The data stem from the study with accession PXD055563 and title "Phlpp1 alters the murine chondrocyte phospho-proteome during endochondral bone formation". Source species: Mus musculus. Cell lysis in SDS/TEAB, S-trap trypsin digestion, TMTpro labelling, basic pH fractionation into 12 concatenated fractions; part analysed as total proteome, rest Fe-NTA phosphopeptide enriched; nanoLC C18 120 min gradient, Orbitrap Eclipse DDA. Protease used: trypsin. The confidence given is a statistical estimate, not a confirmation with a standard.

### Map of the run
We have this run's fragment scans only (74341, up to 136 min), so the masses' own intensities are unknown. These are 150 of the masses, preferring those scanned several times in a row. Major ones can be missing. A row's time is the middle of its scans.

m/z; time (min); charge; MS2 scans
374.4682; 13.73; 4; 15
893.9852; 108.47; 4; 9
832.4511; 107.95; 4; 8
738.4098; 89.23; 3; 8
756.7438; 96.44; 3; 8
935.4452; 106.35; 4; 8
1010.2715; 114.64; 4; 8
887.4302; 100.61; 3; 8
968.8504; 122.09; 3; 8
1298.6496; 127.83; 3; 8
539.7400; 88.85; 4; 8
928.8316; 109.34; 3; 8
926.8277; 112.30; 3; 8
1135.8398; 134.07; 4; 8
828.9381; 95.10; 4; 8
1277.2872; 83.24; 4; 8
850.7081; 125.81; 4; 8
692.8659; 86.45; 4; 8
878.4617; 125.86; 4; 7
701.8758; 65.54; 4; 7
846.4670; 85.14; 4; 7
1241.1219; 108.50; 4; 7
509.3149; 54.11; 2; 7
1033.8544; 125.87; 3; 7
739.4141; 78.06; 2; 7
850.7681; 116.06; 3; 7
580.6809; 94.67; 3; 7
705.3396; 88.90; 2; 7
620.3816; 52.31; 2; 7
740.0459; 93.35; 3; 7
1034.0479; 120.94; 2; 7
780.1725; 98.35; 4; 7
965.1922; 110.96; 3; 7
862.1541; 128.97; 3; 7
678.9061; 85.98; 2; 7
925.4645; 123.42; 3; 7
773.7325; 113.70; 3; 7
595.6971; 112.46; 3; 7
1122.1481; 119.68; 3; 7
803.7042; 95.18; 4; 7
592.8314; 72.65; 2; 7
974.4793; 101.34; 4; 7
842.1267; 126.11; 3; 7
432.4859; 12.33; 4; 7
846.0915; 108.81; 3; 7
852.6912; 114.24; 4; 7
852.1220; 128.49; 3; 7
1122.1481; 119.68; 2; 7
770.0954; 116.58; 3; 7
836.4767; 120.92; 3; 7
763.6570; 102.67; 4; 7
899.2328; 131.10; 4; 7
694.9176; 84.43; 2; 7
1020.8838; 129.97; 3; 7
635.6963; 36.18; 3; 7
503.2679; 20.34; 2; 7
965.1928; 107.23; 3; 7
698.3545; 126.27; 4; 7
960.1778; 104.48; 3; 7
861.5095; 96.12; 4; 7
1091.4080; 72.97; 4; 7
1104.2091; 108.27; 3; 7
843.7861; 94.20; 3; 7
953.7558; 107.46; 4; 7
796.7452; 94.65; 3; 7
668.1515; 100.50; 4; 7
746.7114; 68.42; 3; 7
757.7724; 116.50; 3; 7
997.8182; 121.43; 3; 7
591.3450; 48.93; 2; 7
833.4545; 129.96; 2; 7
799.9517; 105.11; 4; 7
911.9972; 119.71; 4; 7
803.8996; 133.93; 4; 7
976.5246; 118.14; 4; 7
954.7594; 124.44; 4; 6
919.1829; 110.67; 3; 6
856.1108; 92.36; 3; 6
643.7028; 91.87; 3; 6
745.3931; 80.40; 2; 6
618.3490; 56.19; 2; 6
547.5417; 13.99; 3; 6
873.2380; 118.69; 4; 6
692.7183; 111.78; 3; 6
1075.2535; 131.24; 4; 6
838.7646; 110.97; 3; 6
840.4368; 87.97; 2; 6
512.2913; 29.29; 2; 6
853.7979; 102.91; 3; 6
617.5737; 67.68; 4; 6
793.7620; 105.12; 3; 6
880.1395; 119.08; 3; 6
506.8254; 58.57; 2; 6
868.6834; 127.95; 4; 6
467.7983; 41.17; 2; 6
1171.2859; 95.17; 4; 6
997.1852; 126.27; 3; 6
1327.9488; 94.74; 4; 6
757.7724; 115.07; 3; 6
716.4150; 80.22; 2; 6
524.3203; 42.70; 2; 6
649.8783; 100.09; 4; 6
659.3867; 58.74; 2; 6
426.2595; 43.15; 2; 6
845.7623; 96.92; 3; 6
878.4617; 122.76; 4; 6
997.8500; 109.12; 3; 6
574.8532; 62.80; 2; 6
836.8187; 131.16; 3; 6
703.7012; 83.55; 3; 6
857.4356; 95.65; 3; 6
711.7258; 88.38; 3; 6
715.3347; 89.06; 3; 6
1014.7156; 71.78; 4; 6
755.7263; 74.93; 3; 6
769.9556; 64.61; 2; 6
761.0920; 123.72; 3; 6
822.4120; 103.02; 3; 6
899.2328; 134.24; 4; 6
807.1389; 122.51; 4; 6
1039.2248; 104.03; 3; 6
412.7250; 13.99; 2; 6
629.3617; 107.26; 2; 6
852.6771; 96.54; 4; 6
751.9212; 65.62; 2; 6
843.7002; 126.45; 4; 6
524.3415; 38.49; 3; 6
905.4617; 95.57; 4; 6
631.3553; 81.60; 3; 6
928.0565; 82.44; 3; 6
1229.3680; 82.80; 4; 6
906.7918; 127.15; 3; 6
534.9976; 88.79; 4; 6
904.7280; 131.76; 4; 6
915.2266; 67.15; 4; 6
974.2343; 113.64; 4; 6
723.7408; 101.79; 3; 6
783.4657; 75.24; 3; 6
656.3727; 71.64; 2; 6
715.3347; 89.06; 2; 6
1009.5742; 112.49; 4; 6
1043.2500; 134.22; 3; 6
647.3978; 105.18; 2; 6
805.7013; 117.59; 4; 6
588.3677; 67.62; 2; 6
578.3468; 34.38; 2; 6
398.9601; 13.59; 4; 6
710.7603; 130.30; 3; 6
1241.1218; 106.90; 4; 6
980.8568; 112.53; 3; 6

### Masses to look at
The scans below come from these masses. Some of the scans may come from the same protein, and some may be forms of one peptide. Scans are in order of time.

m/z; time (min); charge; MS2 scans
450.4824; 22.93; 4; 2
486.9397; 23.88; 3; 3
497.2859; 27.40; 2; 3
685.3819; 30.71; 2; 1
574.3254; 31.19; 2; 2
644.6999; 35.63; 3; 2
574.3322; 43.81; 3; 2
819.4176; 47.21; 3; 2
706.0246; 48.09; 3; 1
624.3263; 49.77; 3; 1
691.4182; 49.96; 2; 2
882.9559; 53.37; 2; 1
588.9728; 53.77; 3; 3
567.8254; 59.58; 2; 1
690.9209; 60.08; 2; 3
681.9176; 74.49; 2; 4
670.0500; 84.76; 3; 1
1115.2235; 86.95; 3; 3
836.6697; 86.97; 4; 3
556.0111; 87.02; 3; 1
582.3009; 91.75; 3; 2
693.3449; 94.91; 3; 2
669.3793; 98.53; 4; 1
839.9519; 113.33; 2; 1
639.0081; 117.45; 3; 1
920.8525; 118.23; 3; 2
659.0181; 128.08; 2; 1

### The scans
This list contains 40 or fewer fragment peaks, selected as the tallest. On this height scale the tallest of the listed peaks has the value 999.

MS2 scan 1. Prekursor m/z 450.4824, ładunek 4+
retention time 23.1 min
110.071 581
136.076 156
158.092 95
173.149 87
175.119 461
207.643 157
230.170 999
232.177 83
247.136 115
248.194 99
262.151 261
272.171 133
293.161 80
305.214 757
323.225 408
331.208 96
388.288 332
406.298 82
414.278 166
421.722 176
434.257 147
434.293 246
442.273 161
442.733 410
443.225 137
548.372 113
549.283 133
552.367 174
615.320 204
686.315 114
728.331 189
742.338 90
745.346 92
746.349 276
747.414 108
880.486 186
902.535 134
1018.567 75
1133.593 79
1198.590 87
Putative IDs: no peptide assigned

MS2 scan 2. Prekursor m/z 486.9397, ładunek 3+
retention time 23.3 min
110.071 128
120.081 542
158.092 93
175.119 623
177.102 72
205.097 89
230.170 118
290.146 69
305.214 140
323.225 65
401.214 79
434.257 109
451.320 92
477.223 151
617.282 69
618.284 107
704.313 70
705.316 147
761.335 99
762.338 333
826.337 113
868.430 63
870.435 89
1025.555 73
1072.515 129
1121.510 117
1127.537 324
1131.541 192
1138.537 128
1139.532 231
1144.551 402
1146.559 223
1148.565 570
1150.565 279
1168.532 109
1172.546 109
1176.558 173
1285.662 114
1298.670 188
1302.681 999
Putative IDs:
#1 [TMTpro]-ESSEK[TMTpro]DR, high, 90%
Peak labels:
110.071 128 = none
120.081 542 = none
158.092 93 = y1-NH3
175.119 623 = y1
177.102 72 = none
205.097 89 = none
230.170 118 = none
290.146 69 = y2
305.214 140 = cleaved tag
323.225 65 = none
401.214 79 = none
434.257 109 = b1
451.320 92 = none
477.223 151 = none
617.282 69 = none
618.284 107 = none
704.313 70 = none
705.316 147 = none
761.335 99 = none
762.338 333 = none
826.337 113 = none
868.430 63 = none
870.435 89 = none
1025.555 73 = y6
1072.515 129 = none
1121.510 117 = none
1127.537 324 = none
1131.541 192 = none
1138.537 128 = none
1139.532 231 = none
1144.551 402 = none
1146.559 223 = none
1148.565 570 = none
1150.565 279 = none
1168.532 109 = none
1172.546 109 = none
1176.558 173 = none
1285.662 114 = none
1298.670 188 = none
1302.681 999 = none

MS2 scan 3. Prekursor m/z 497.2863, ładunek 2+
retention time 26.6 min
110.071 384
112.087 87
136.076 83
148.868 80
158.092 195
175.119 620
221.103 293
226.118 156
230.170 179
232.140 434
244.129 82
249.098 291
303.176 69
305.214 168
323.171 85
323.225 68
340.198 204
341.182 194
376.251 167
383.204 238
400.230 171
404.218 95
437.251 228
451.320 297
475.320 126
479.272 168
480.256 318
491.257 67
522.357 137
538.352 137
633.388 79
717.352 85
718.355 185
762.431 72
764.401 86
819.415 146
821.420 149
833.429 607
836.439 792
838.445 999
Putative IDs:
#1 [TMTpro]-AVTGEGR, very high, 99%
Peak labels:
110.071 384 = none
112.087 87 = imm(R-NH3)
136.076 83 = none
148.868 80 = none
158.092 195 = y1-NH3
175.119 620 = y1
221.103 293 = none
226.118 156 = none
230.170 179 = none
232.140 434 = y2
244.129 82 = none
249.098 291 = none
303.176 69 = none
305.214 168 = cleaved tag
323.171 85 = none
323.225 68 = none
340.198 204 = none
341.182 194 = none
376.251 167 = b1
383.204 238 = none
400.230 171 = none
404.218 95 = none
437.251 228 = none
451.320 297 = none
475.320 126 = b2
479.272 168 = none
480.256 318 = none
491.257 67 = none
522.357 137 = none
538.352 137 = none
633.388 79 = b4
717.352 85 = none
718.355 185 = none
762.431 72 = b5
764.401 86 = none
819.415 146 = none
821.420 149 = none
833.429 607 = none
836.439 792 = none
838.445 999 = none

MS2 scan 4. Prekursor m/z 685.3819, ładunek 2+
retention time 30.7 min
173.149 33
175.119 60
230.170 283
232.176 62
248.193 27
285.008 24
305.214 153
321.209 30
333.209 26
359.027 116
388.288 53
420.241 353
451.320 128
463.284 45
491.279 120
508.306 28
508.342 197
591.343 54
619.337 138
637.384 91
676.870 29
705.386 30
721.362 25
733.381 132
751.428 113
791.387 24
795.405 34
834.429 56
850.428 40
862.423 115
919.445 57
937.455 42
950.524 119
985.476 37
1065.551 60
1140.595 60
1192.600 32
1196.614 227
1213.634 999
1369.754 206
Putative IDs:
#1 [TMTpro]-DAQNEGK[TMTpro], very high, 99%
Peak labels:
173.149 33 = none
175.119 60 = none
230.170 283 = none
232.176 62 = none
248.193 27 = none
285.008 24 = none
305.214 153 = cleaved tag
321.209 30 = none
333.209 26 = none
359.027 116 = none
388.288 53 = none
420.241 353 = b1
451.320 128 = y1
463.284 45 = a2
491.279 120 = b2
508.306 28 = none
508.342 197 = y2
591.343 54 = a3
619.337 138 = b3
637.384 91 = y3
676.870 29 = p-NH3++
705.386 30 = a4
721.362 25 = none
733.381 132 = b4
751.428 113 = y4
791.387 24 = none
795.405 34 = none
834.429 56 = a5
850.428 40 = none
862.423 115 = b5
919.445 57 = b6
937.455 42 = none
950.524 119 = y6
985.476 37 = none
1065.551 60 = none
1140.595 60 = none
1192.600 32 = none
1196.614 227 = none
1213.634 999 = none
1369.754 206 = p

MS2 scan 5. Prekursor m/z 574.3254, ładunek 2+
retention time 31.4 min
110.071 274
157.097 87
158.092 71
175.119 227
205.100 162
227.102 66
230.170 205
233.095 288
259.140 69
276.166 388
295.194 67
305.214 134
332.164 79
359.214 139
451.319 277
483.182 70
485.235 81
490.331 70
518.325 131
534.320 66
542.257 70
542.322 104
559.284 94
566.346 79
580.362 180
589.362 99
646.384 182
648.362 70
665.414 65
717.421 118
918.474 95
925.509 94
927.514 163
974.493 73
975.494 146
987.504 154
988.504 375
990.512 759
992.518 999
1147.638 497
Putative IDs:
#1 [TMTpro]-GGVAGPETR, very high, 99%
Peak labels:
110.071 274 = none
157.097 87 = none
158.092 71 = y1-NH3
175.119 227 = y1
205.100 162 = none
227.102 66 = none
230.170 205 = none
233.095 288 = none
259.140 69 = y2-NH3
276.166 388 = y2
295.194 67 = none
305.214 134 = cleaved tag
332.164 79 = none
359.214 139 = none
451.319 277 = none
483.182 70 = none
485.235 81 = y4-NH3
490.331 70 = a3
518.325 131 = b3
534.320 66 = none
542.257 70 = y5-NH3
542.322 104 = none
559.284 94 = y5
566.346 79 = none
580.362 180 = none
589.362 99 = b4
646.384 182 = b5
648.362 70 = none
665.414 65 = none
717.421 118 = none
918.474 95 = none
925.509 94 = none
927.514 163 = none
974.493 73 = none
975.494 146 = none
987.504 154 = none
988.504 375 = none
990.512 759 = none
992.518 999 = none
1147.638 497 = p

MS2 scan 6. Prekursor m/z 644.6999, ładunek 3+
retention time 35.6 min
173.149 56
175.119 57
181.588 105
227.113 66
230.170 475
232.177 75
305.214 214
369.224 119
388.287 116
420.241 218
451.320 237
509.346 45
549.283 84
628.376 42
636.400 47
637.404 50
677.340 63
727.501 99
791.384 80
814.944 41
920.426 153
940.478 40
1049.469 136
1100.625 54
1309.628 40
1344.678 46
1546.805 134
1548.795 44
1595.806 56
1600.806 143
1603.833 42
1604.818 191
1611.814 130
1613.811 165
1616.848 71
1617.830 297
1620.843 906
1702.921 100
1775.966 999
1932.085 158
Putative IDs:
#1 [TMTpro]-DEQNEEK[TMTpro]K[TMTpro], high, 95%
Peak labels:
173.149 56 = none
175.119 57 = none
181.588 105 = none
227.113 66 = none
230.170 475 = none
232.177 75 = none
305.214 214 = cleaved tag
369.224 119 = none
388.287 116 = none
420.241 218 = b1
451.320 237 = y1
509.346 45 = none
549.283 84 = b2
628.376 42 = y5++
636.400 47 = none
637.404 50 = none
677.340 63 = b3
727.501 99 = none
791.384 80 = b4
814.944 41 = none
920.426 153 = b5
940.478 40 = none
1049.469 136 = b6
1100.625 54 = none
1309.628 40 = none
1344.678 46 = none
1546.805 134 = none
1548.795 44 = none
1595.806 56 = none
1600.806 143 = none
1603.833 42 = none
1604.818 191 = none
1611.814 130 = none
1613.811 165 = none
1616.848 71 = none
1617.830 297 = none
1620.843 906 = none
1702.921 100 = none
1775.966 999 = none
1932.085 158 = p

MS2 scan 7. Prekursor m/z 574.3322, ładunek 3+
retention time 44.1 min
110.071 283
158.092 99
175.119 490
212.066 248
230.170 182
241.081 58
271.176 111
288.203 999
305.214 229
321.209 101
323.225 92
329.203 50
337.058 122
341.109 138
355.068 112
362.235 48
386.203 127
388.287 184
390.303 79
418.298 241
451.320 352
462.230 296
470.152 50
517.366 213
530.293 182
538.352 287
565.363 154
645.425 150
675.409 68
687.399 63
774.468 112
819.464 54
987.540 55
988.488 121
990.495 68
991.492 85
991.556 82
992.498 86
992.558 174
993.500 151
Putative IDs:
#1 [TMTpro]-LVQEQGSHSK[TMTpro], very high, 99%
Peak labels:
110.071 283 = imm(H)
158.092 99 = none
175.119 490 = none
212.066 248 = none
230.170 182 = none
241.081 58 = none
271.176 111 = none
288.203 999 = none
305.214 229 = cleaved tag
321.209 101 = none
323.225 92 = none
329.203 50 = y3-H2O++
337.058 122 = none
341.109 138 = none
355.068 112 = none
362.235 48 = none
386.203 127 = none
388.287 184 = none
390.303 79 = a1
418.298 241 = b1
451.320 352 = y1
462.230 296 = none
470.152 50 = none
517.366 213 = b2
530.293 182 = none
538.352 287 = y2
565.363 154 = none
645.425 150 = b3
675.409 68 = y3
687.399 63 = none
774.468 112 = b4
819.464 54 = y5
987.540 55 = none
988.488 121 = none
990.495 68 = none
991.492 85 = none
991.556 82 = none
992.498 86 = none
992.558 174 = none
993.500 151 = none

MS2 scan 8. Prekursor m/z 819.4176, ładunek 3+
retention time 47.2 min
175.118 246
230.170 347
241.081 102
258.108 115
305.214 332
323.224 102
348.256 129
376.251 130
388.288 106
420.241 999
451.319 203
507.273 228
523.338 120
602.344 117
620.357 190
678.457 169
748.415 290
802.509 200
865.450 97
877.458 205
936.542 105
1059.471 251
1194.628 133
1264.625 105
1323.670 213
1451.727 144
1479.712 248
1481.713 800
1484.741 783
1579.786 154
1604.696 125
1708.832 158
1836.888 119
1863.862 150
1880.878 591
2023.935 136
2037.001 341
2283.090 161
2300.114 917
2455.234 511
Putative IDs:
#1 [TMTpro]-N[Deamidated]SLQEQQEEEEEARK[TMTpro], very high, 99%
Peak labels:
175.118 246 = none
230.170 347 = none
241.081 102 = none
258.108 115 = none
305.214 332 = cleaved tag
323.224 102 = none
348.256 129 = none
376.251 130 = none
388.288 106 = none
420.241 999 = b1
451.319 203 = y1
507.273 228 = b2
523.338 120 = none
602.344 117 = b3-H2O
620.357 190 = b3
678.457 169 = y3
748.415 290 = b4
802.509 200 = none
865.450 97 = none
877.458 205 = b5
936.542 105 = y5
1059.471 251 = none
1194.628 133 = y7
1264.625 105 = none
1323.670 213 = y8
1451.727 144 = y9
1479.712 248 = none
1481.713 800 = none
1484.741 783 = none
1579.786 154 = y10
1604.696 125 = none
1708.832 158 = y11
1836.888 119 = y12
1863.862 150 = none
1880.878 591 = none
2023.935 136 = none
2037.001 341 = y14
2283.090 161 = none
2300.114 917 = none
2455.234 511 = none

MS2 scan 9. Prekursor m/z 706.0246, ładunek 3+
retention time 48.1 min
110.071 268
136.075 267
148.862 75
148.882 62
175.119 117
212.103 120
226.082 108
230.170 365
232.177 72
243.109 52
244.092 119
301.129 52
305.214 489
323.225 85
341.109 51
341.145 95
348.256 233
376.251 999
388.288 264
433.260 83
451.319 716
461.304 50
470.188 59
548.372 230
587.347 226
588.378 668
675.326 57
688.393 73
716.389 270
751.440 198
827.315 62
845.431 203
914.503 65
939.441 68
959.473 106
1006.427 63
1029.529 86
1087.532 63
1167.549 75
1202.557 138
Putative IDs:
#1 [TMTpro]-APNEENQDYYHK[TMTpro], very high, 99%
Peak labels:
110.071 268 = imm(H)
136.075 267 = imm(Y)
148.862 75 = none
148.882 62 = none
175.119 117 = none
212.103 120 = PN internal
226.082 108 = NE-H2O internal
230.170 365 = none
232.177 72 = none
243.109 52 = NQ internal
244.092 119 = NE internal
301.129 52 = YH internal
305.214 489 = cleaved tag
323.225 85 = none
341.109 51 = none
341.145 95 = PNE internal
348.256 233 = a1
376.251 999 = b1
388.288 264 = none
433.260 83 = none
451.319 716 = y1
461.304 50 = none
470.188 59 = PNEE internal
548.372 230 = none
587.347 226 = b3
588.378 668 = y2
675.326 57 = none
688.393 73 = a4
716.389 270 = b4
751.440 198 = y3
827.315 62 = none
845.431 203 = b5
914.503 65 = y4
939.441 68 = none
959.473 106 = b6
1006.427 63 = none
1029.529 86 = y5
1087.532 63 = b7
1167.549 75 = none
1202.557 138 = b8

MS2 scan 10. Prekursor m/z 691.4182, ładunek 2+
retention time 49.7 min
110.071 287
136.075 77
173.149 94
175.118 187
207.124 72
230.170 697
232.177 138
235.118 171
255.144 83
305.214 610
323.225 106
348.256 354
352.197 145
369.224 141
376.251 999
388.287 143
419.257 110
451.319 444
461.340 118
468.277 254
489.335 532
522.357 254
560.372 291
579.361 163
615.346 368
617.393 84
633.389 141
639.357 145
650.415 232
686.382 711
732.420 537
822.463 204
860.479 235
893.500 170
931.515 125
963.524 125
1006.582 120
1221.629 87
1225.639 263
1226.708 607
Putative IDs:
#1 [TMTpro]-ALADQQK[TMTpro], high, 85%
Peak labels:
110.071 287 = none
136.075 77 = none
173.149 94 = none
175.118 187 = none
207.124 72 = none
230.170 697 = none
232.177 138 = none
235.118 171 = none
255.144 83 = none
305.214 610 = cleaved tag
323.225 106 = none
348.256 354 = a1
352.197 145 = none
369.224 141 = none
376.251 999 = b1
388.287 143 = none
419.257 110 = none
451.319 444 = y1
461.340 118 = a2
468.277 254 = none
489.335 532 = b2
522.357 254 = none
560.372 291 = b3
579.361 163 = none
615.346 368 = none
617.393 84 = none
633.389 141 = none
639.357 145 = none
650.415 232 = none
686.382 711 = none
732.420 537 = none
822.463 204 = y4
860.479 235 = none
893.500 170 = y5
931.515 125 = b6
963.524 125 = none
1006.582 120 = y6
1221.629 87 = none
1225.639 263 = none
1226.708 607 = none

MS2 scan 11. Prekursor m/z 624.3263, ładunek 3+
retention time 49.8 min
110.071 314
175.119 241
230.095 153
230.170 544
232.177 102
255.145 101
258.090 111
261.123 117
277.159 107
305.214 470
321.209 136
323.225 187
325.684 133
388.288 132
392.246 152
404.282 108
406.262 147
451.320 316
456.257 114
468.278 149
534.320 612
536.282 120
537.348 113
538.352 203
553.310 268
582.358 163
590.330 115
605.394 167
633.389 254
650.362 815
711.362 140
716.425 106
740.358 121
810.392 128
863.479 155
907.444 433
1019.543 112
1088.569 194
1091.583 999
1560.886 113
Putative IDs:
#1 [TMTpro]-TQVTETPC[Carbamidomethyl]PPPSPR, very high, 99%
Peak labels:
110.071 314 = none
175.119 241 = y1
230.095 153 = PC[Carbamidomethyl]-CO internal
230.170 544 = none
232.177 102 = none
255.145 101 = y2-NH3
258.090 111 = PC[Carbamidomethyl] internal
261.123 117 = none
277.159 107 = y5++
305.214 470 = cleaved tag
321.209 136 = none
323.225 187 = none
325.684 133 = y6++
388.288 132 = none
392.246 152 = none
404.282 108 = none
406.262 147 = b1
451.320 316 = none
456.257 114 = y4
468.278 149 = none
534.320 612 = b2
536.282 120 = y5-NH3
537.348 113 = none
538.352 203 = none
553.310 268 = y5
582.358 163 = none
590.330 115 = none
605.394 167 = a3
633.389 254 = b3
650.362 815 = y6
711.362 140 = none
716.425 106 = b4-H2O
740.358 121 = none
810.392 128 = y7
863.479 155 = b5
907.444 433 = y8
1019.543 112 = none
1088.569 194 = none
1091.583 999 = none
1560.886 113 = none

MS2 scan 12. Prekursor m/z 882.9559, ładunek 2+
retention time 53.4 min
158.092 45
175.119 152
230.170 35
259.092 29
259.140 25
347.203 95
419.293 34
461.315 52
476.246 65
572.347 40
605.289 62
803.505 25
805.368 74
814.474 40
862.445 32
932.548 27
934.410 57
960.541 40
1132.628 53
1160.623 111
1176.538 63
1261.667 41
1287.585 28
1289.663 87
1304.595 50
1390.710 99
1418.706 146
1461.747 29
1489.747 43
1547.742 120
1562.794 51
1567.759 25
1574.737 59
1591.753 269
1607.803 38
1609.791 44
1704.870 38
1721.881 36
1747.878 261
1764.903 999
Putative IDs:
#1 [TMTpro]-RQLEEAEEEATR, very high, 99%
Peak labels:
158.092 45 = y1-NH3
175.119 152 = y1
230.170 35 = none
259.092 29 = none
259.140 25 = y2-NH3
347.203 95 = y3
419.293 34 = none
461.315 52 = b1
476.246 65 = y4
572.347 40 = b2-NH3
605.289 62 = y5
803.505 25 = none
805.368 74 = y7
814.474 40 = b4-NH3
862.445 32 = none
932.548 27 = a5
934.410 57 = y8
960.541 40 = b5
1132.628 53 = a7
1160.623 111 = b7
1176.538 63 = y10
1261.667 41 = a8
1287.585 28 = none
1289.663 87 = b8
1304.595 50 = y11
1390.710 99 = a9
1418.706 146 = b9
1461.747 29 = a10
1489.747 43 = b10
1547.742 120 = none
1562.794 51 = none
1567.759 25 = none
1574.737 59 = none
1591.753 269 = none
1607.803 38 = none
1609.791 44 = none
1704.870 38 = none
1721.881 36 = none
1747.878 261 = none
1764.903 999 = p

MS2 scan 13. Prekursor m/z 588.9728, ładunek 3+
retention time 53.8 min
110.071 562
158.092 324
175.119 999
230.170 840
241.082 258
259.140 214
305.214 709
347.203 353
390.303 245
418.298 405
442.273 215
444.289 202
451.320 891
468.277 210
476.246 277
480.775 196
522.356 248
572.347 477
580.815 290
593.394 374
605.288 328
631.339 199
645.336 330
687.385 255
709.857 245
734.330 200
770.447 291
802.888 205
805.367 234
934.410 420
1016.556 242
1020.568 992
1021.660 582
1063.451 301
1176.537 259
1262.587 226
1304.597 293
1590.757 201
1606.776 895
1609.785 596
The same neutral mass as scan 12, at another charge and at about the same time. The peaks in common include that scan's y1, y3, y4, y5, y7, y8, y10 and y11.
Putative IDs:
#1 [TMTpro]-RQLEEAEEEATR, very high, 99%
Peak labels:
110.071 562 = none
158.092 324 = y1-NH3
175.119 999 = y1
230.170 840 = none
241.082 258 = none
259.140 214 = y2-NH3
305.214 709 = cleaved tag
347.203 353 = y3
390.303 245 = none
418.298 405 = none
442.273 215 = none
444.289 202 = none
451.320 891 = none
468.277 210 = none
476.246 277 = y4
480.775 196 = b5++
522.356 248 = none
572.347 477 = b2-NH3
580.815 290 = b7++
593.394 374 = none
605.288 328 = y5
631.339 199 = none
645.336 330 = b8++
687.385 255 = none
709.857 245 = b9++
734.330 200 = y6
770.447 291 = none
802.888 205 = none
805.367 234 = y7
934.410 420 = y8
1016.556 242 = none
1020.568 992 = none
1021.660 582 = none
1063.451 301 = y9
1176.537 259 = y10
1262.587 226 = none
1304.597 293 = y11
1590.757 201 = none
1606.776 895 = none
1609.785 596 = none

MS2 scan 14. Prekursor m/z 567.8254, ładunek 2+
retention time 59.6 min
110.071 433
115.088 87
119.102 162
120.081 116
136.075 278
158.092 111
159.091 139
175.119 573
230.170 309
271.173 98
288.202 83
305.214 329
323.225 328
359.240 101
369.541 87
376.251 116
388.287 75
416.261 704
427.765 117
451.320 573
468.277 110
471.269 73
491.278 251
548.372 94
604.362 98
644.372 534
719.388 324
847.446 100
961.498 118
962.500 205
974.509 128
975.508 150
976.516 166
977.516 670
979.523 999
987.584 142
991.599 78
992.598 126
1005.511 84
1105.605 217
Putative IDs:
#1 [TMTpro]-ADLDQLR, high, 90%
Peak labels:
110.071 433 = none
115.088 87 = none
119.102 162 = none
120.081 116 = none
136.075 278 = none
158.092 111 = y1-NH3
159.091 139 = none
175.119 573 = y1
230.170 309 = none
271.173 98 = y2-NH3
288.202 83 = y2
305.214 329 = cleaved tag
323.225 328 = none
359.240 101 = none
369.541 87 = none
376.251 116 = b1
388.287 75 = none
416.261 704 = y3
427.765 117 = none
451.320 573 = none
468.277 110 = none
471.269 73 = none
491.278 251 = b2
548.372 94 = none
604.362 98 = b3
644.372 534 = y5
719.388 324 = b4
847.446 100 = b5
961.498 118 = none
962.500 205 = none
974.509 128 = none
975.508 150 = none
976.516 166 = none
977.516 670 = none
979.523 999 = none
987.584 142 = none
991.599 78 = none
992.598 126 = none
1005.511 84 = none
1105.605 217 = none

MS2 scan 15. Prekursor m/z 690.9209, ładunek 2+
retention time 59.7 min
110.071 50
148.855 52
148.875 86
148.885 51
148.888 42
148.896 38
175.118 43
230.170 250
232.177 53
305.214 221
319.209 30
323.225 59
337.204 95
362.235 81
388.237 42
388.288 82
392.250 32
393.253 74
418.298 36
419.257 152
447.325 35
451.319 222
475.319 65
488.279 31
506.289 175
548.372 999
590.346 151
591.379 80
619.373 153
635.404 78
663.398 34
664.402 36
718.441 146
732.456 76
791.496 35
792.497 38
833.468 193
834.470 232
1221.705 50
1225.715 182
Putative IDs:
#1 [TMTpro]-NSIVDPK[TMTpro], high, 85%
Peak labels:
110.071 50 = none
148.855 52 = none
148.875 86 = none
148.885 51 = none
148.888 42 = none
148.896 38 = none
175.118 43 = none
230.170 250 = none
232.177 53 = none
305.214 221 = cleaved tag
319.209 30 = none
323.225 59 = none
337.204 95 = none
362.235 81 = none
388.237 42 = none
388.288 82 = none
392.250 32 = none
393.253 74 = none
418.298 36 = none
419.257 152 = b1
447.325 35 = none
451.319 222 = y1
475.319 65 = none
488.279 31 = b2-H2O
506.289 175 = b2
548.372 999 = y2
590.346 151 = none
591.379 80 = a3
619.373 153 = b3
635.404 78 = none
663.398 34 = y3
664.402 36 = none
718.441 146 = b4
732.456 76 = none
791.496 35 = none
792.497 38 = none
833.468 193 = b5
834.470 232 = none
1221.705 50 = none
1225.715 182 = none

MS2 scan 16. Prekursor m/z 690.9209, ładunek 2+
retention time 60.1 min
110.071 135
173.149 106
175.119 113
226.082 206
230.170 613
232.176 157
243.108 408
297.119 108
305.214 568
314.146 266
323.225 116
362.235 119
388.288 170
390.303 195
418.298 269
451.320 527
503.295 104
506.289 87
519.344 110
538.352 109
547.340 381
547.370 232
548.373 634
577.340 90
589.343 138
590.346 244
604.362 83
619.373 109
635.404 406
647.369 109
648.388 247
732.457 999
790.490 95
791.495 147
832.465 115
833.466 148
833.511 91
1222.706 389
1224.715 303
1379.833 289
Putative IDs:
#1 [TMTpro]-LETPPSK[TMTpro] selected as M+1, high, 85%
Peak labels:
110.071 135 = none
173.149 106 = none
175.119 113 = none
226.082 206 = none
230.170 613 = none
232.176 157 = none
243.108 408 = none
297.119 108 = none
305.214 568 = cleaved tag
314.146 266 = none
323.225 116 = none
362.235 119 = none
388.288 170 = none
390.303 195 = a1
418.298 269 = b1
451.320 527 = y1
503.295 104 = none
506.289 87 = none
519.344 110 = a2
538.352 109 = y2
547.340 381 = b2
547.370 232 = none
548.373 634 = none
577.340 90 = none
589.343 138 = none
590.346 244 = none
604.362 83 = none
619.373 109 = none
635.404 406 = y3
647.369 109 = none
648.388 247 = b3
732.457 999 = y4
790.490 95 = none
791.495 147 = none
832.465 115 = none
833.466 148 = none
833.511 91 = y5
1222.706 389 = none
1224.715 303 = none
1379.833 289 = p

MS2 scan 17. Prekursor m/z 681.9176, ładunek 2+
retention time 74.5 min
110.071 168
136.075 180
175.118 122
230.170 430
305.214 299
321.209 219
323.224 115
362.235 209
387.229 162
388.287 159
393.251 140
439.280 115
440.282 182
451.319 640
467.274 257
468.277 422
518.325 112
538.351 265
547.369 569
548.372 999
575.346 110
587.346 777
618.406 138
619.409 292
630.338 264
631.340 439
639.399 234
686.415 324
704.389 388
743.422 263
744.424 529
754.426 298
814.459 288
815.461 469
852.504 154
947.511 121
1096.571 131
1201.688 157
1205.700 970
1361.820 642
Putative IDs:
#1 [TMTpro]-AAAPQ[Deamidated]APK[TMTpro], high, 90%
Peak labels:
110.071 168 = none
136.075 180 = none
175.118 122 = none
230.170 430 = none
305.214 299 = cleaved tag
321.209 219 = none
323.224 115 = none
362.235 209 = none
387.229 162 = none
388.287 159 = none
393.251 140 = none
439.280 115 = none
440.282 182 = none
451.319 640 = y1
467.274 257 = none
468.277 422 = none
518.325 112 = b3
538.351 265 = none
547.369 569 = none
548.372 999 = y2
575.346 110 = none
587.346 777 = none
618.406 138 = none
619.409 292 = y3
630.338 264 = none
631.340 439 = none
639.399 234 = none
686.415 324 = none
704.389 388 = none
743.422 263 = none
744.424 529 = b5
754.426 298 = none
814.459 288 = none
815.461 469 = b6
852.504 154 = none
947.511 121 = none
1096.571 131 = none
1201.688 157 = none
1205.700 970 = none
1361.820 642 = none

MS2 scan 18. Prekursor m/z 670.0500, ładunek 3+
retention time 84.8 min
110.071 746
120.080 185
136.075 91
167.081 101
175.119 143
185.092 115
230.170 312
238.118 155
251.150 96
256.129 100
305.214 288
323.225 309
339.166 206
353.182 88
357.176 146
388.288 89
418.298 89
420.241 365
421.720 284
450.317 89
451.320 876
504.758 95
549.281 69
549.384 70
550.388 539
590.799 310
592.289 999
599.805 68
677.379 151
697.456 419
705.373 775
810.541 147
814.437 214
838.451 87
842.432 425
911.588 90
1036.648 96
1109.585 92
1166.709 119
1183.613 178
Putative IDs:
#1 [TMTpro]-N[Deamidated]GDLHPSATLFVK[TMTpro], very high, 99%
Peak labels:
110.071 746 = imm(H)
120.080 185 = imm(F)
136.075 91 = none
167.081 101 = PS-H2O internal
175.119 143 = none
185.092 115 = PS internal
230.170 312 = none
238.118 155 = PSA-H2O internal
251.150 96 = LH internal
256.129 100 = PSA internal
305.214 288 = cleaved tag
323.225 309 = none
339.166 206 = none
353.182 88 = none
357.176 146 = PSAT internal
388.288 89 = none
418.298 89 = none
420.241 365 = b1
421.720 284 = b5++
450.317 89 = none
451.320 876 = y1
504.758 95 = b7-H2O++
549.281 69 = b8++
549.384 70 = none
550.388 539 = y2
590.799 310 = b9-H2O++
592.289 999 = b3
599.805 68 = b9++
677.379 151 = a4
697.456 419 = y3
705.373 775 = b4
810.541 147 = y4
814.437 214 = a5
838.451 87 = none
842.432 425 = b5
911.588 90 = y5
1036.648 96 = none
1109.585 92 = none
1166.709 119 = y8
1183.613 178 = none

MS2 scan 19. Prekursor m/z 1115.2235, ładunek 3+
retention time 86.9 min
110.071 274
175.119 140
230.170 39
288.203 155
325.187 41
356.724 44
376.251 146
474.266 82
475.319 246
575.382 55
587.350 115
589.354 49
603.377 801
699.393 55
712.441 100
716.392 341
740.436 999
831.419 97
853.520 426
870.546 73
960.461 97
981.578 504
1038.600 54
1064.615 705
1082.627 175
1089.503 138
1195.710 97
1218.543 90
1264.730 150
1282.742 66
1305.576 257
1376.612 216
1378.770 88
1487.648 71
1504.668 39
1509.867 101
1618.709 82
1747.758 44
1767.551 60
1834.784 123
Putative IDs:
#1 [TMTpro]-AVQHLQTISNLSENQASEEEDELGELR, very high, 99%
Peak labels:
110.071 274 = imm(H)
175.119 140 = y1
230.170 39 = none
288.203 155 = y2
325.187 41 = none
356.724 44 = none
376.251 146 = b1
474.266 82 = y4
475.319 246 = b2
575.382 55 = a3
587.350 115 = y5
589.354 49 = b8-H2O++
603.377 801 = b3
699.393 55 = none
712.441 100 = a4
716.392 341 = y6
740.436 999 = b4
831.419 97 = y7
853.520 426 = b5
870.546 73 = none
960.461 97 = y8
981.578 504 = b6
1038.600 54 = none
1064.615 705 = b7-H2O
1082.627 175 = b7
1089.503 138 = y9
1195.710 97 = b8
1218.543 90 = y10
1264.730 150 = b9-H2O
1282.742 66 = b9
1305.576 257 = y11
1376.612 216 = y12
1378.770 88 = b10-H2O
1487.648 71 = y13-NH3
1504.668 39 = y13
1509.867 101 = b11
1618.709 82 = y14
1747.758 44 = y15
1767.551 60 = none
1834.784 123 = y16

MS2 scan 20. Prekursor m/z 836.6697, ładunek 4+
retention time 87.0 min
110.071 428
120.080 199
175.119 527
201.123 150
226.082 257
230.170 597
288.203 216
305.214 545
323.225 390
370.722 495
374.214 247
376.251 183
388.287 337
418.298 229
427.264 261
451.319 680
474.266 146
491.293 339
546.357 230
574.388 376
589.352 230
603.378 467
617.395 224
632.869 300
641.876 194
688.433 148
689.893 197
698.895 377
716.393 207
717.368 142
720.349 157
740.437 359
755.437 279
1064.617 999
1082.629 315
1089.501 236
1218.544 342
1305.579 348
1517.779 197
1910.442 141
The same neutral mass as scan 19, in a different charge state and at about the same time. The peaks in common include scan 19's b7, y1, y2, y4, y6, y9, y10 and y11.
Putative IDs:
#1 [TMTpro]-AVQHLQTISNLSENQASEEEDELGELR, very high, 99%
Peak labels:
110.071 428 = imm(H)
120.080 199 = none
175.119 527 = y1
201.123 150 = IS internal
226.082 257 = none
230.170 597 = none
288.203 216 = y2
305.214 545 = cleaved tag
323.225 390 = none
370.722 495 = b4++
374.214 247 = none
376.251 183 = b1
388.287 337 = none
418.298 229 = none
427.264 261 = b5++
451.319 680 = none
474.266 146 = y4
491.293 339 = b6++
546.357 230 = none
574.388 376 = none
589.352 230 = b8-H2O++
603.378 467 = b3
617.395 224 = none
632.869 300 = b9-H2O++
641.876 194 = b9++
688.433 148 = none
689.893 197 = b10-H2O++
698.895 377 = b10++
716.393 207 = y6
717.368 142 = none
720.349 157 = none
740.437 359 = b4
755.437 279 = b11++
1064.617 999 = b7-H2O
1082.629 315 = b7
1089.501 236 = y9
1218.544 342 = y10
1305.579 348 = y11
1517.779 197 = none
1910.442 141 = none

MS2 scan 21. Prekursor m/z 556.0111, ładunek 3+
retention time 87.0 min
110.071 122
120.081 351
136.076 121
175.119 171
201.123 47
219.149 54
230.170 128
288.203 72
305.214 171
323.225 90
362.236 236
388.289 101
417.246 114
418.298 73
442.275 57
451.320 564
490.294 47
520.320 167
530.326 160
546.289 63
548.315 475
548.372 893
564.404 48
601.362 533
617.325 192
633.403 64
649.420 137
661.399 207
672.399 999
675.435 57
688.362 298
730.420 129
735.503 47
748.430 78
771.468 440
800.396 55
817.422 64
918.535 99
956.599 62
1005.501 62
Putative IDs:
#1 [TMTpro]-GPAAAVFVTPK[TMTpro], very high, 99%
Peak labels:
110.071 122 = none
120.081 351 = imm(F)
136.076 121 = none
175.119 171 = none
201.123 47 = VT internal
219.149 54 = none
230.170 128 = none
288.203 72 = none
305.214 171 = cleaved tag
323.225 90 = none
362.236 236 = b1
388.289 101 = none
417.246 114 = AVFV internal
418.298 73 = none
442.275 57 = none
451.320 564 = y1
490.294 47 = none
520.320 167 = none
530.326 160 = b3
546.289 63 = none
548.315 475 = none
548.372 893 = y2
564.404 48 = none
601.362 533 = b4
617.325 192 = none
633.403 64 = none
649.420 137 = y3
661.399 207 = none
672.399 999 = b5
675.435 57 = none
688.362 298 = none
730.420 129 = none
735.503 47 = none
748.430 78 = none
771.468 440 = b6
800.396 55 = none
817.422 64 = none
918.535 99 = b7
956.599 62 = none
1005.501 62 = none

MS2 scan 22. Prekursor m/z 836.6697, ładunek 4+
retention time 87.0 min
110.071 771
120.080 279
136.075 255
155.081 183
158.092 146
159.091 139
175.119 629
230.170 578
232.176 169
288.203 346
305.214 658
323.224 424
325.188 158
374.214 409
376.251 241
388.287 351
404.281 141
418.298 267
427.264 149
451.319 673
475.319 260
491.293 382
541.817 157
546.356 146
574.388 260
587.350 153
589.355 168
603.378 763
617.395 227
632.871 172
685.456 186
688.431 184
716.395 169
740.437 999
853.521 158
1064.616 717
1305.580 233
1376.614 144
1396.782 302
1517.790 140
The same precursor as scan 20 and at about the same time. Shared peaks include that scan's b3, b4, b5++, b6++, y1, y2, y6 and y11.
Putative IDs:
#1 [TMTpro]-AVQHLQTISNLSENQASEEEDELGELR, very high, 99%
Peak labels:
110.071 771 = imm(H)
120.080 279 = none
136.075 255 = none
155.081 183 = none
158.092 146 = y1-NH3
159.091 139 = none
175.119 629 = y1
230.170 578 = none
232.176 169 = none
288.203 346 = y2
305.214 658 = cleaved tag
323.224 424 = none
325.188 158 = none
374.214 409 = none
376.251 241 = b1
388.287 351 = none
404.281 141 = none
418.298 267 = none
427.264 149 = b5++
451.319 673 = none
475.319 260 = b2
491.293 382 = b6++
541.817 157 = b7++
546.356 146 = none
574.388 260 = none
587.350 153 = y5
589.355 168 = b8-H2O++
603.378 763 = b3
617.395 227 = none
632.871 172 = b9-H2O++
685.456 186 = none
688.431 184 = none
716.395 169 = y6
740.437 999 = b4
853.521 158 = b5
1064.616 717 = b7-H2O
1305.580 233 = y11
1376.614 144 = y12
1396.782 302 = b10
1517.790 140 = none

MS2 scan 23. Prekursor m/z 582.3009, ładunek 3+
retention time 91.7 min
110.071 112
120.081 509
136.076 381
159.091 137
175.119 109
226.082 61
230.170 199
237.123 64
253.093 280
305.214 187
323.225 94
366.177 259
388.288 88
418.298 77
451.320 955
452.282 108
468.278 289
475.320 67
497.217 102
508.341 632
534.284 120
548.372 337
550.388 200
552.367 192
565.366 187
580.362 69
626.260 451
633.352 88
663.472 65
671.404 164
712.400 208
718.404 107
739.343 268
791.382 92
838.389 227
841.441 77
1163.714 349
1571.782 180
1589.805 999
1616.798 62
Putative IDs:
#1 DHIMEIFSTYGK[TMTpro], very high, 99%
Peak labels:
110.071 112 = imm(H)
120.081 509 = imm(F)
136.076 381 = imm(Y)
159.091 137 = none
175.119 109 = none
226.082 61 = none
230.170 199 = none
237.123 64 = none
253.093 280 = b2
305.214 187 = cleaved tag
323.225 94 = none
366.177 259 = b3
388.288 88 = none
418.298 77 = none
451.320 955 = y1
452.282 108 = none
468.278 289 = none
475.320 67 = none
497.217 102 = b4
508.341 632 = y2
534.284 120 = none
548.372 337 = none
550.388 200 = none
552.367 192 = none
565.366 187 = none
580.362 69 = none
626.260 451 = b5
633.352 88 = none
663.472 65 = none
671.404 164 = y3
712.400 208 = none
718.404 107 = none
739.343 268 = b6
791.382 92 = none
838.389 227 = none
841.441 77 = none
1163.714 349 = none
1571.782 180 = none
1589.805 999 = none
1616.798 62 = none

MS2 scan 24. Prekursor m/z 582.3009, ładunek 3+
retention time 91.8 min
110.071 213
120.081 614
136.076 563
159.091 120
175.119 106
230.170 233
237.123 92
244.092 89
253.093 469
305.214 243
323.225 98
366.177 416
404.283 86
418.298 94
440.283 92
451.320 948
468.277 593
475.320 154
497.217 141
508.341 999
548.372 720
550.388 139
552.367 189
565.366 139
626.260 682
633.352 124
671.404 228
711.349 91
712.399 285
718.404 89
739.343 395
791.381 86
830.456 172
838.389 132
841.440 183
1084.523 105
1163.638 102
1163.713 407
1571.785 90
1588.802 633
The same precursor as scan 23 and at about the same time. The peaks in common include that scan's b2, b3, b4, b5, b6, y1, y2 and y3.
Putative IDs:
#1 DHIMEIFSTYGK[TMTpro], very high, 99%
Peak labels:
110.071 213 = imm(H)
120.081 614 = imm(F)
136.076 563 = imm(Y)
159.091 120 = none
175.119 106 = none
230.170 233 = none
237.123 92 = none
244.092 89 = none
253.093 469 = b2
305.214 243 = cleaved tag
323.225 98 = none
366.177 416 = b3
404.283 86 = none
418.298 94 = none
440.283 92 = none
451.320 948 = y1
468.277 593 = none
475.320 154 = none
497.217 141 = b4
508.341 999 = y2
548.372 720 = none
550.388 139 = none
552.367 189 = none
565.366 139 = none
626.260 682 = b5
633.352 124 = none
671.404 228 = y3
711.349 91 = a6
712.399 285 = none
718.404 89 = none
739.343 395 = b6
791.381 86 = none
830.456 172 = none
838.389 132 = none
841.440 183 = none
1084.523 105 = none
1163.638 102 = none
1163.713 407 = none
1571.785 90 = none
1588.802 633 = none

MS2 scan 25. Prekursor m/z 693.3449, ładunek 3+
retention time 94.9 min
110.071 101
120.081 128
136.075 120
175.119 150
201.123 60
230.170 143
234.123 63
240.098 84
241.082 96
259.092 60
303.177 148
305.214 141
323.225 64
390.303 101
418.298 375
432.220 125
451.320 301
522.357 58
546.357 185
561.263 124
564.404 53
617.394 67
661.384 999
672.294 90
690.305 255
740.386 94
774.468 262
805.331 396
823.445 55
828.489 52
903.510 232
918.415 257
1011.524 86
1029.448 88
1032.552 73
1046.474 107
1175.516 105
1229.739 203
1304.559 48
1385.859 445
Putative IDs:
#1 [TMTpro]-IQDLEEQLDEEEGAR, very high, 99%
Peak labels:
110.071 101 = none
120.081 128 = none
136.075 120 = none
175.119 150 = y1
201.123 60 = none
230.170 143 = none
234.123 63 = none
240.098 84 = none
241.082 96 = EE-H2O internal
259.092 60 = EE internal
303.177 148 = y3
305.214 141 = cleaved tag
323.225 64 = none
390.303 101 = a1
418.298 375 = b1
432.220 125 = y4
451.320 301 = none
522.357 58 = none
546.357 185 = b2
561.263 124 = y5
564.404 53 = none
617.394 67 = none
661.384 999 = b3
672.294 90 = y6-H2O
690.305 255 = y6
740.386 94 = none
774.468 262 = b4
805.331 396 = y7
823.445 55 = none
828.489 52 = none
903.510 232 = b5
918.415 257 = y8
1011.524 86 = none
1029.448 88 = y9-NH3
1032.552 73 = b6
1046.474 107 = y9
1175.516 105 = y10
1229.739 203 = none
1304.559 48 = y11
1385.859 445 = none

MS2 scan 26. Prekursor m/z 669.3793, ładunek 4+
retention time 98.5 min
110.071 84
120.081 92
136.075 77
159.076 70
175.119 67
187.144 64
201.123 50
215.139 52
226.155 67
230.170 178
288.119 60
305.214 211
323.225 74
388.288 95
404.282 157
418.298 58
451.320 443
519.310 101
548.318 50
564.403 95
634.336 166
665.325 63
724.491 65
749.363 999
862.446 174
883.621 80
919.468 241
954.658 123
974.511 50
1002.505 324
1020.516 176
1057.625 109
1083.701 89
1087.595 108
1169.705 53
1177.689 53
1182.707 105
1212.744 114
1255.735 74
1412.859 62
Putative IDs:
#1 [TMTpro]-VDDDLGTIESLEEAK[TMTpro]K[TMTpro], very high, 99%
Peak labels:
110.071 84 = none
120.081 92 = none
136.075 77 = none
159.076 70 = GT internal
175.119 67 = none
187.144 64 = TI-CO internal
201.123 50 = SL internal
215.139 52 = TI internal
226.155 67 = none
230.170 178 = none
288.119 60 = none
305.214 211 = cleaved tag
323.225 74 = none
388.288 95 = none
404.282 157 = b1
418.298 58 = none
451.320 443 = y1
519.310 101 = b2
548.318 50 = none
564.403 95 = none
634.336 166 = b3
665.325 63 = none
724.491 65 = none
749.363 999 = b4
862.446 174 = b5
883.621 80 = y2
919.468 241 = b6
954.658 123 = y3
974.511 50 = none
1002.505 324 = b7-H2O
1020.516 176 = b7
1057.625 109 = none
1083.701 89 = y4
1087.595 108 = none
1169.705 53 = none
1177.689 53 = none
1182.707 105 = none
1212.744 114 = y5
1255.735 74 = none
1412.859 62 = y7

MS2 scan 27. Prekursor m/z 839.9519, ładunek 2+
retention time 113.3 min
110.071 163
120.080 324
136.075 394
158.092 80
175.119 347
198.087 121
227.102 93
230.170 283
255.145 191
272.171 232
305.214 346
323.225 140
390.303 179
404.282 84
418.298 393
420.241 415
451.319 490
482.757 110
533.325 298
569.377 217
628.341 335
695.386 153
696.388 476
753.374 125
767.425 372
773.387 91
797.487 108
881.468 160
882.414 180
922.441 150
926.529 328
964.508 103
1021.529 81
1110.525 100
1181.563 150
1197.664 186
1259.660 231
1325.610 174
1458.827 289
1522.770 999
Putative IDs:
#1 [TMTpro]-DFADEVEAIIPR, very high, 99%
Peak labels:
110.071 163 = none
120.080 324 = imm(F)
136.075 394 = none
158.092 80 = y1-NH3
175.119 347 = y1
198.087 121 = none
227.102 93 = none
230.170 283 = none
255.145 191 = y2-NH3
272.171 232 = y2
305.214 346 = cleaved tag
323.225 140 = none
390.303 179 = none
404.282 84 = none
418.298 393 = none
420.241 415 = b1
451.319 490 = none
482.757 110 = none
533.325 298 = none
569.377 217 = y5
628.341 335 = none
695.386 153 = none
696.388 476 = none
753.374 125 = b4
767.425 372 = none
773.387 91 = none
797.487 108 = y7
881.468 160 = none
882.414 180 = b5
922.441 150 = none
926.529 328 = y8
964.508 103 = none
1021.529 81 = none
1110.525 100 = b7
1181.563 150 = b8
1197.664 186 = none
1259.660 231 = y11
1325.610 174 = none
1458.827 289 = none
1522.770 999 = none
Likely also present: [TMTpro]-DLYANTVLSGGTTMYPGIADR (3+), giving b2 533.33, y6 628.34, b3 696.39, b4 767.43, b5 881.47, y8 922.44, y13 1325.61

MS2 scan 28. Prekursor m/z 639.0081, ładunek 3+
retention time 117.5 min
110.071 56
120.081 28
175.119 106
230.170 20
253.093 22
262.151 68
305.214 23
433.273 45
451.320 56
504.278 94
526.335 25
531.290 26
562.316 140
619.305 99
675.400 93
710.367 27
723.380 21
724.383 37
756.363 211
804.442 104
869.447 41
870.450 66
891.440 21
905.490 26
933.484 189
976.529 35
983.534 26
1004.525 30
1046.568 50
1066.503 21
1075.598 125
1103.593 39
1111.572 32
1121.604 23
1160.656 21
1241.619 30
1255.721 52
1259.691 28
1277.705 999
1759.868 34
Putative IDs:
#1 [TMTpro]-QELEEILHDLESR, very high, 99%
Peak labels:
110.071 56 = imm(H)
120.081 28 = none
175.119 106 = y1
230.170 20 = none
253.093 22 = HD internal
262.151 68 = y2
305.214 23 = cleaved tag
433.273 45 = b1
451.320 56 = none
504.278 94 = y4
526.335 25 = none
531.290 26 = none
562.316 140 = b2
619.305 99 = y5
675.400 93 = b3
710.367 27 = none
723.380 21 = none
724.383 37 = none
756.363 211 = y6
804.442 104 = b4
869.447 41 = y7
870.450 66 = none
891.440 21 = none
905.490 26 = a5
933.484 189 = b5
976.529 35 = none
983.534 26 = none
1004.525 30 = none
1046.568 50 = b6
1066.503 21 = none
1075.598 125 = none
1103.593 39 = none
1111.572 32 = y9
1121.604 23 = none
1160.656 21 = none
1241.619 30 = none
1255.721 52 = none
1259.691 28 = none
1277.705 999 = none
1759.868 34 = none

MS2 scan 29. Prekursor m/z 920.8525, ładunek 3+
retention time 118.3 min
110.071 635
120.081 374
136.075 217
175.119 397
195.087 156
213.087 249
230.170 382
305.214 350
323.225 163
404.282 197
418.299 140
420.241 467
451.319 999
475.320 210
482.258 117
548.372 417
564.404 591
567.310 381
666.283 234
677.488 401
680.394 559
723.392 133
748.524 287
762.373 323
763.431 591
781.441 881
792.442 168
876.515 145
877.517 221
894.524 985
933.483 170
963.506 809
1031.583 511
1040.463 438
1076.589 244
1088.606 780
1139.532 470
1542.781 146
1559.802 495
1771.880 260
Putative IDs:
#1 [TMTpro]-DFLTLHGLQDDPDLQALLK[TMTpro], very high, 99%
Peak labels:
110.071 635 = imm(H)
120.081 374 = imm(F)
136.075 217 = none
175.119 397 = none
195.087 156 = HG internal
213.087 249 = DP internal
230.170 382 = none
305.214 350 = cleaved tag
323.225 163 = none
404.282 197 = none
418.299 140 = none
420.241 467 = b1
451.319 999 = y1
475.320 210 = none
482.258 117 = none
548.372 417 = none
564.404 591 = y2
567.310 381 = b2
666.283 234 = none
677.488 401 = y3
680.394 559 = b3
723.392 133 = none
748.524 287 = y4
762.373 323 = none
763.431 591 = b4-H2O
781.441 881 = b4
792.442 168 = none
876.515 145 = b5-H2O
877.517 221 = none
894.524 985 = b5
933.483 170 = none
963.506 809 = none
1031.583 511 = b6
1040.463 438 = none
1076.589 244 = none
1088.606 780 = b7
1139.532 470 = none
1542.781 146 = b11-NH3
1559.802 495 = b11
1771.880 260 = b13
Likely also present: [TMTpro]-VASTENGIIFGNIVYDVSGAASDR (3+), giving y1 175.12, b2 475.32, y8 762.37, b5 792.44, b7 963.51, y10 1040.46, b8 1076.59, y11 1139.53

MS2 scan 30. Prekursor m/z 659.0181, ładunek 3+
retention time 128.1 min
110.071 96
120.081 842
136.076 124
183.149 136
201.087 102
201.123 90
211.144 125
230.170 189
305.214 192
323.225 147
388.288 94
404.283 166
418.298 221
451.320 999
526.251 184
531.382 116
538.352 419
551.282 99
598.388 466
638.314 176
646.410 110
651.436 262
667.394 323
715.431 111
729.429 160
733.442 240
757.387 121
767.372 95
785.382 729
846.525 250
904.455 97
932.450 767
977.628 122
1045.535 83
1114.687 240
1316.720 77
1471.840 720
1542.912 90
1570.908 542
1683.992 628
Putative IDs:
#1 [TMTpro]-MDSFFLAEMFK[TMTpro] selected as M+1, very high, 99%
Peak labels:
110.071 96 = none
120.081 842 = imm(F)
136.076 124 = none
183.149 136 = none
201.087 102 = AE internal
201.123 90 = none
211.144 125 = none
230.170 189 = none
305.214 192 = cleaved tag
323.225 147 = none
388.288 94 = none
404.283 166 = none
418.298 221 = none
451.320 999 = y1
526.251 184 = none
531.382 116 = none
538.352 419 = none
551.282 99 = b2
598.388 466 = y2
638.314 176 = b3
646.410 110 = none
651.436 262 = none
667.394 323 = none
715.431 111 = none
729.429 160 = y3
733.442 240 = none
757.387 121 = a4
767.372 95 = b4-H2O
785.382 729 = b4
846.525 250 = none
904.455 97 = a5
932.450 767 = b5
977.628 122 = none
1045.535 83 = b6
1114.687 240 = none
1316.720 77 = none
1471.840 720 = none
1542.912 90 = none
1570.908 542 = none
1683.992 628 = none

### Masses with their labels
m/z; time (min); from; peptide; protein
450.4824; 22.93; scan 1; unknown; -
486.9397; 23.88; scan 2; [TMTpro]-ESSEK[TMTpro]DR; Rnps1
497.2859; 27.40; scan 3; [TMTpro]-AVTGEGR; Tspyl1
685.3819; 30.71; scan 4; [TMTpro]-DAQNEGK[TMTpro]; Itpr2
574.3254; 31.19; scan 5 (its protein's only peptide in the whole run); [TMTpro]-GGVAGPETR; Sesn2 (rests on one peptide)
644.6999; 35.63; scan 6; [TMTpro]-DEQNEEK[TMTpro]K[TMTpro]; Myh10
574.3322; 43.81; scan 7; [TMTpro]-LVQEQGSHSK[TMTpro]; Myh10
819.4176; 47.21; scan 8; [TMTpro]-N[Deamidated]SLQEQQEEEEEARK[TMTpro]; Myh10
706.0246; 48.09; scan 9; [TMTpro]-APNEENQDYYHK[TMTpro]; Ep400
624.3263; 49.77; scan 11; [TMTpro]-TQVTETPC[Carbamidomethyl]PPPSPR; Klhdc4
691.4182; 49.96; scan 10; [TMTpro]-ALADQQK[TMTpro]; Ep400
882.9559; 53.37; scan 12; [TMTpro]-RQLEEAEEEATR; Myh10
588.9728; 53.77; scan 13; [TMTpro]-RQLEEAEEEATR; Myh10
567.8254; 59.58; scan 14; [TMTpro]-ADLDQLR; Itpr2
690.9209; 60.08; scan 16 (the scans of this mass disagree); [TMTpro]-LETPPSK[TMTpro] selected as M+1; -
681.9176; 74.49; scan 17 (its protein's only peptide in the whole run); [TMTpro]-AAAPQ[Deamidated]APK[TMTpro]; Rpp38 (rests on one peptide)
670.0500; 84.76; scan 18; [TMTpro]-N[Deamidated]GDLHPSATLFVK[TMTpro]; Plcd1
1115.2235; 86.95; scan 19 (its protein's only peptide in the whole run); [TMTpro]-AVQHLQTISNLSENQASEEEDELGELR; Ppp1r1b (rests on one peptide)
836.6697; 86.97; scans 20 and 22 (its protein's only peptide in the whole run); [TMTpro]-AVQHLQTISNLSENQASEEEDELGELR; Ppp1r1b (rests on one peptide)
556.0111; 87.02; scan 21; [TMTpro]-GPAAAVFVTPK[TMTpro]; Tspyl1
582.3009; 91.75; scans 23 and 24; DHIMEIFSTYGK[TMTpro]; Rnps1
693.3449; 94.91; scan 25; [TMTpro]-IQDLEEQLDEEEGAR; Myh10
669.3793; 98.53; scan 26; [TMTpro]-VDDDLGTIESLEEAK[TMTpro]K[TMTpro]; Myh10
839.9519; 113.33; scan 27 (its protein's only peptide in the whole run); [TMTpro]-DFADEVEAIIPR; Rpp38 (rests on one peptide)
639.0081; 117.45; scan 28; [TMTpro]-QELEEILHDLESR; Myh10
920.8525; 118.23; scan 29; [TMTpro]-DFLTLHGLQDDPDLQALLK[TMTpro]; Plcd1
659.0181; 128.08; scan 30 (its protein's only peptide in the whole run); [TMTpro]-MDSFFLAEMFK[TMTpro] selected as M+1; Edem3 (rests on one peptide)

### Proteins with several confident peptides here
- Scans 2, 23 and 24: 2 peptides of RNA-binding protein with serine-rich domain 1 (Rnps1, Q99M28). These scans cover residues 51-57 and 175-186 of its 305 residues.
- Scans 3 and 21: 2 peptides of Testis-specific Y-encoded-like protein 1 (Tspyl1, O88852). These scans cover residues 39-45 and 80-90 of its 379 residues.
- Scans 4 and 14: 2 peptides of Inositol 1,4,5-trisphosphate-gated calcium channel ITPR2 (Itpr2, Q9Z329). These scans cover residues 324-330 and 1114-1120 of its 2701 residues.
- Scans 6, 7, 8, 12, 13, 25, 26 and 28: 7 peptides of Myosin-10 (Myh10, Q61879). These scans cover residues 553-562, 918-930, 952-966, 1346-1360, 1380-1395, 1584-1591 and 1884-1895 of its 1976 residues.
- Scans 9 and 10: 2 peptides of E1A-binding protein p400 (Ep400, Q8CHI8). These scans cover residues 1279-1290 and 2444-2450 of its 3072 residues.
- Scans 15, 18 and 29: 3 peptides of 1-phosphatidylinositol 4,5-bisphosphate phosphodiesterase delta-1 (Plcd1, Q8R3B1). These scans cover residues 6-24, 649-655 and 739-751 of its 756 residues.
- Scans 17 and 27: 2 peptides of Ribonuclease P protein subunit p38 (Rpp38, Q80UU2). These scans cover residues 2-9 and 183-194 of its 280 residues.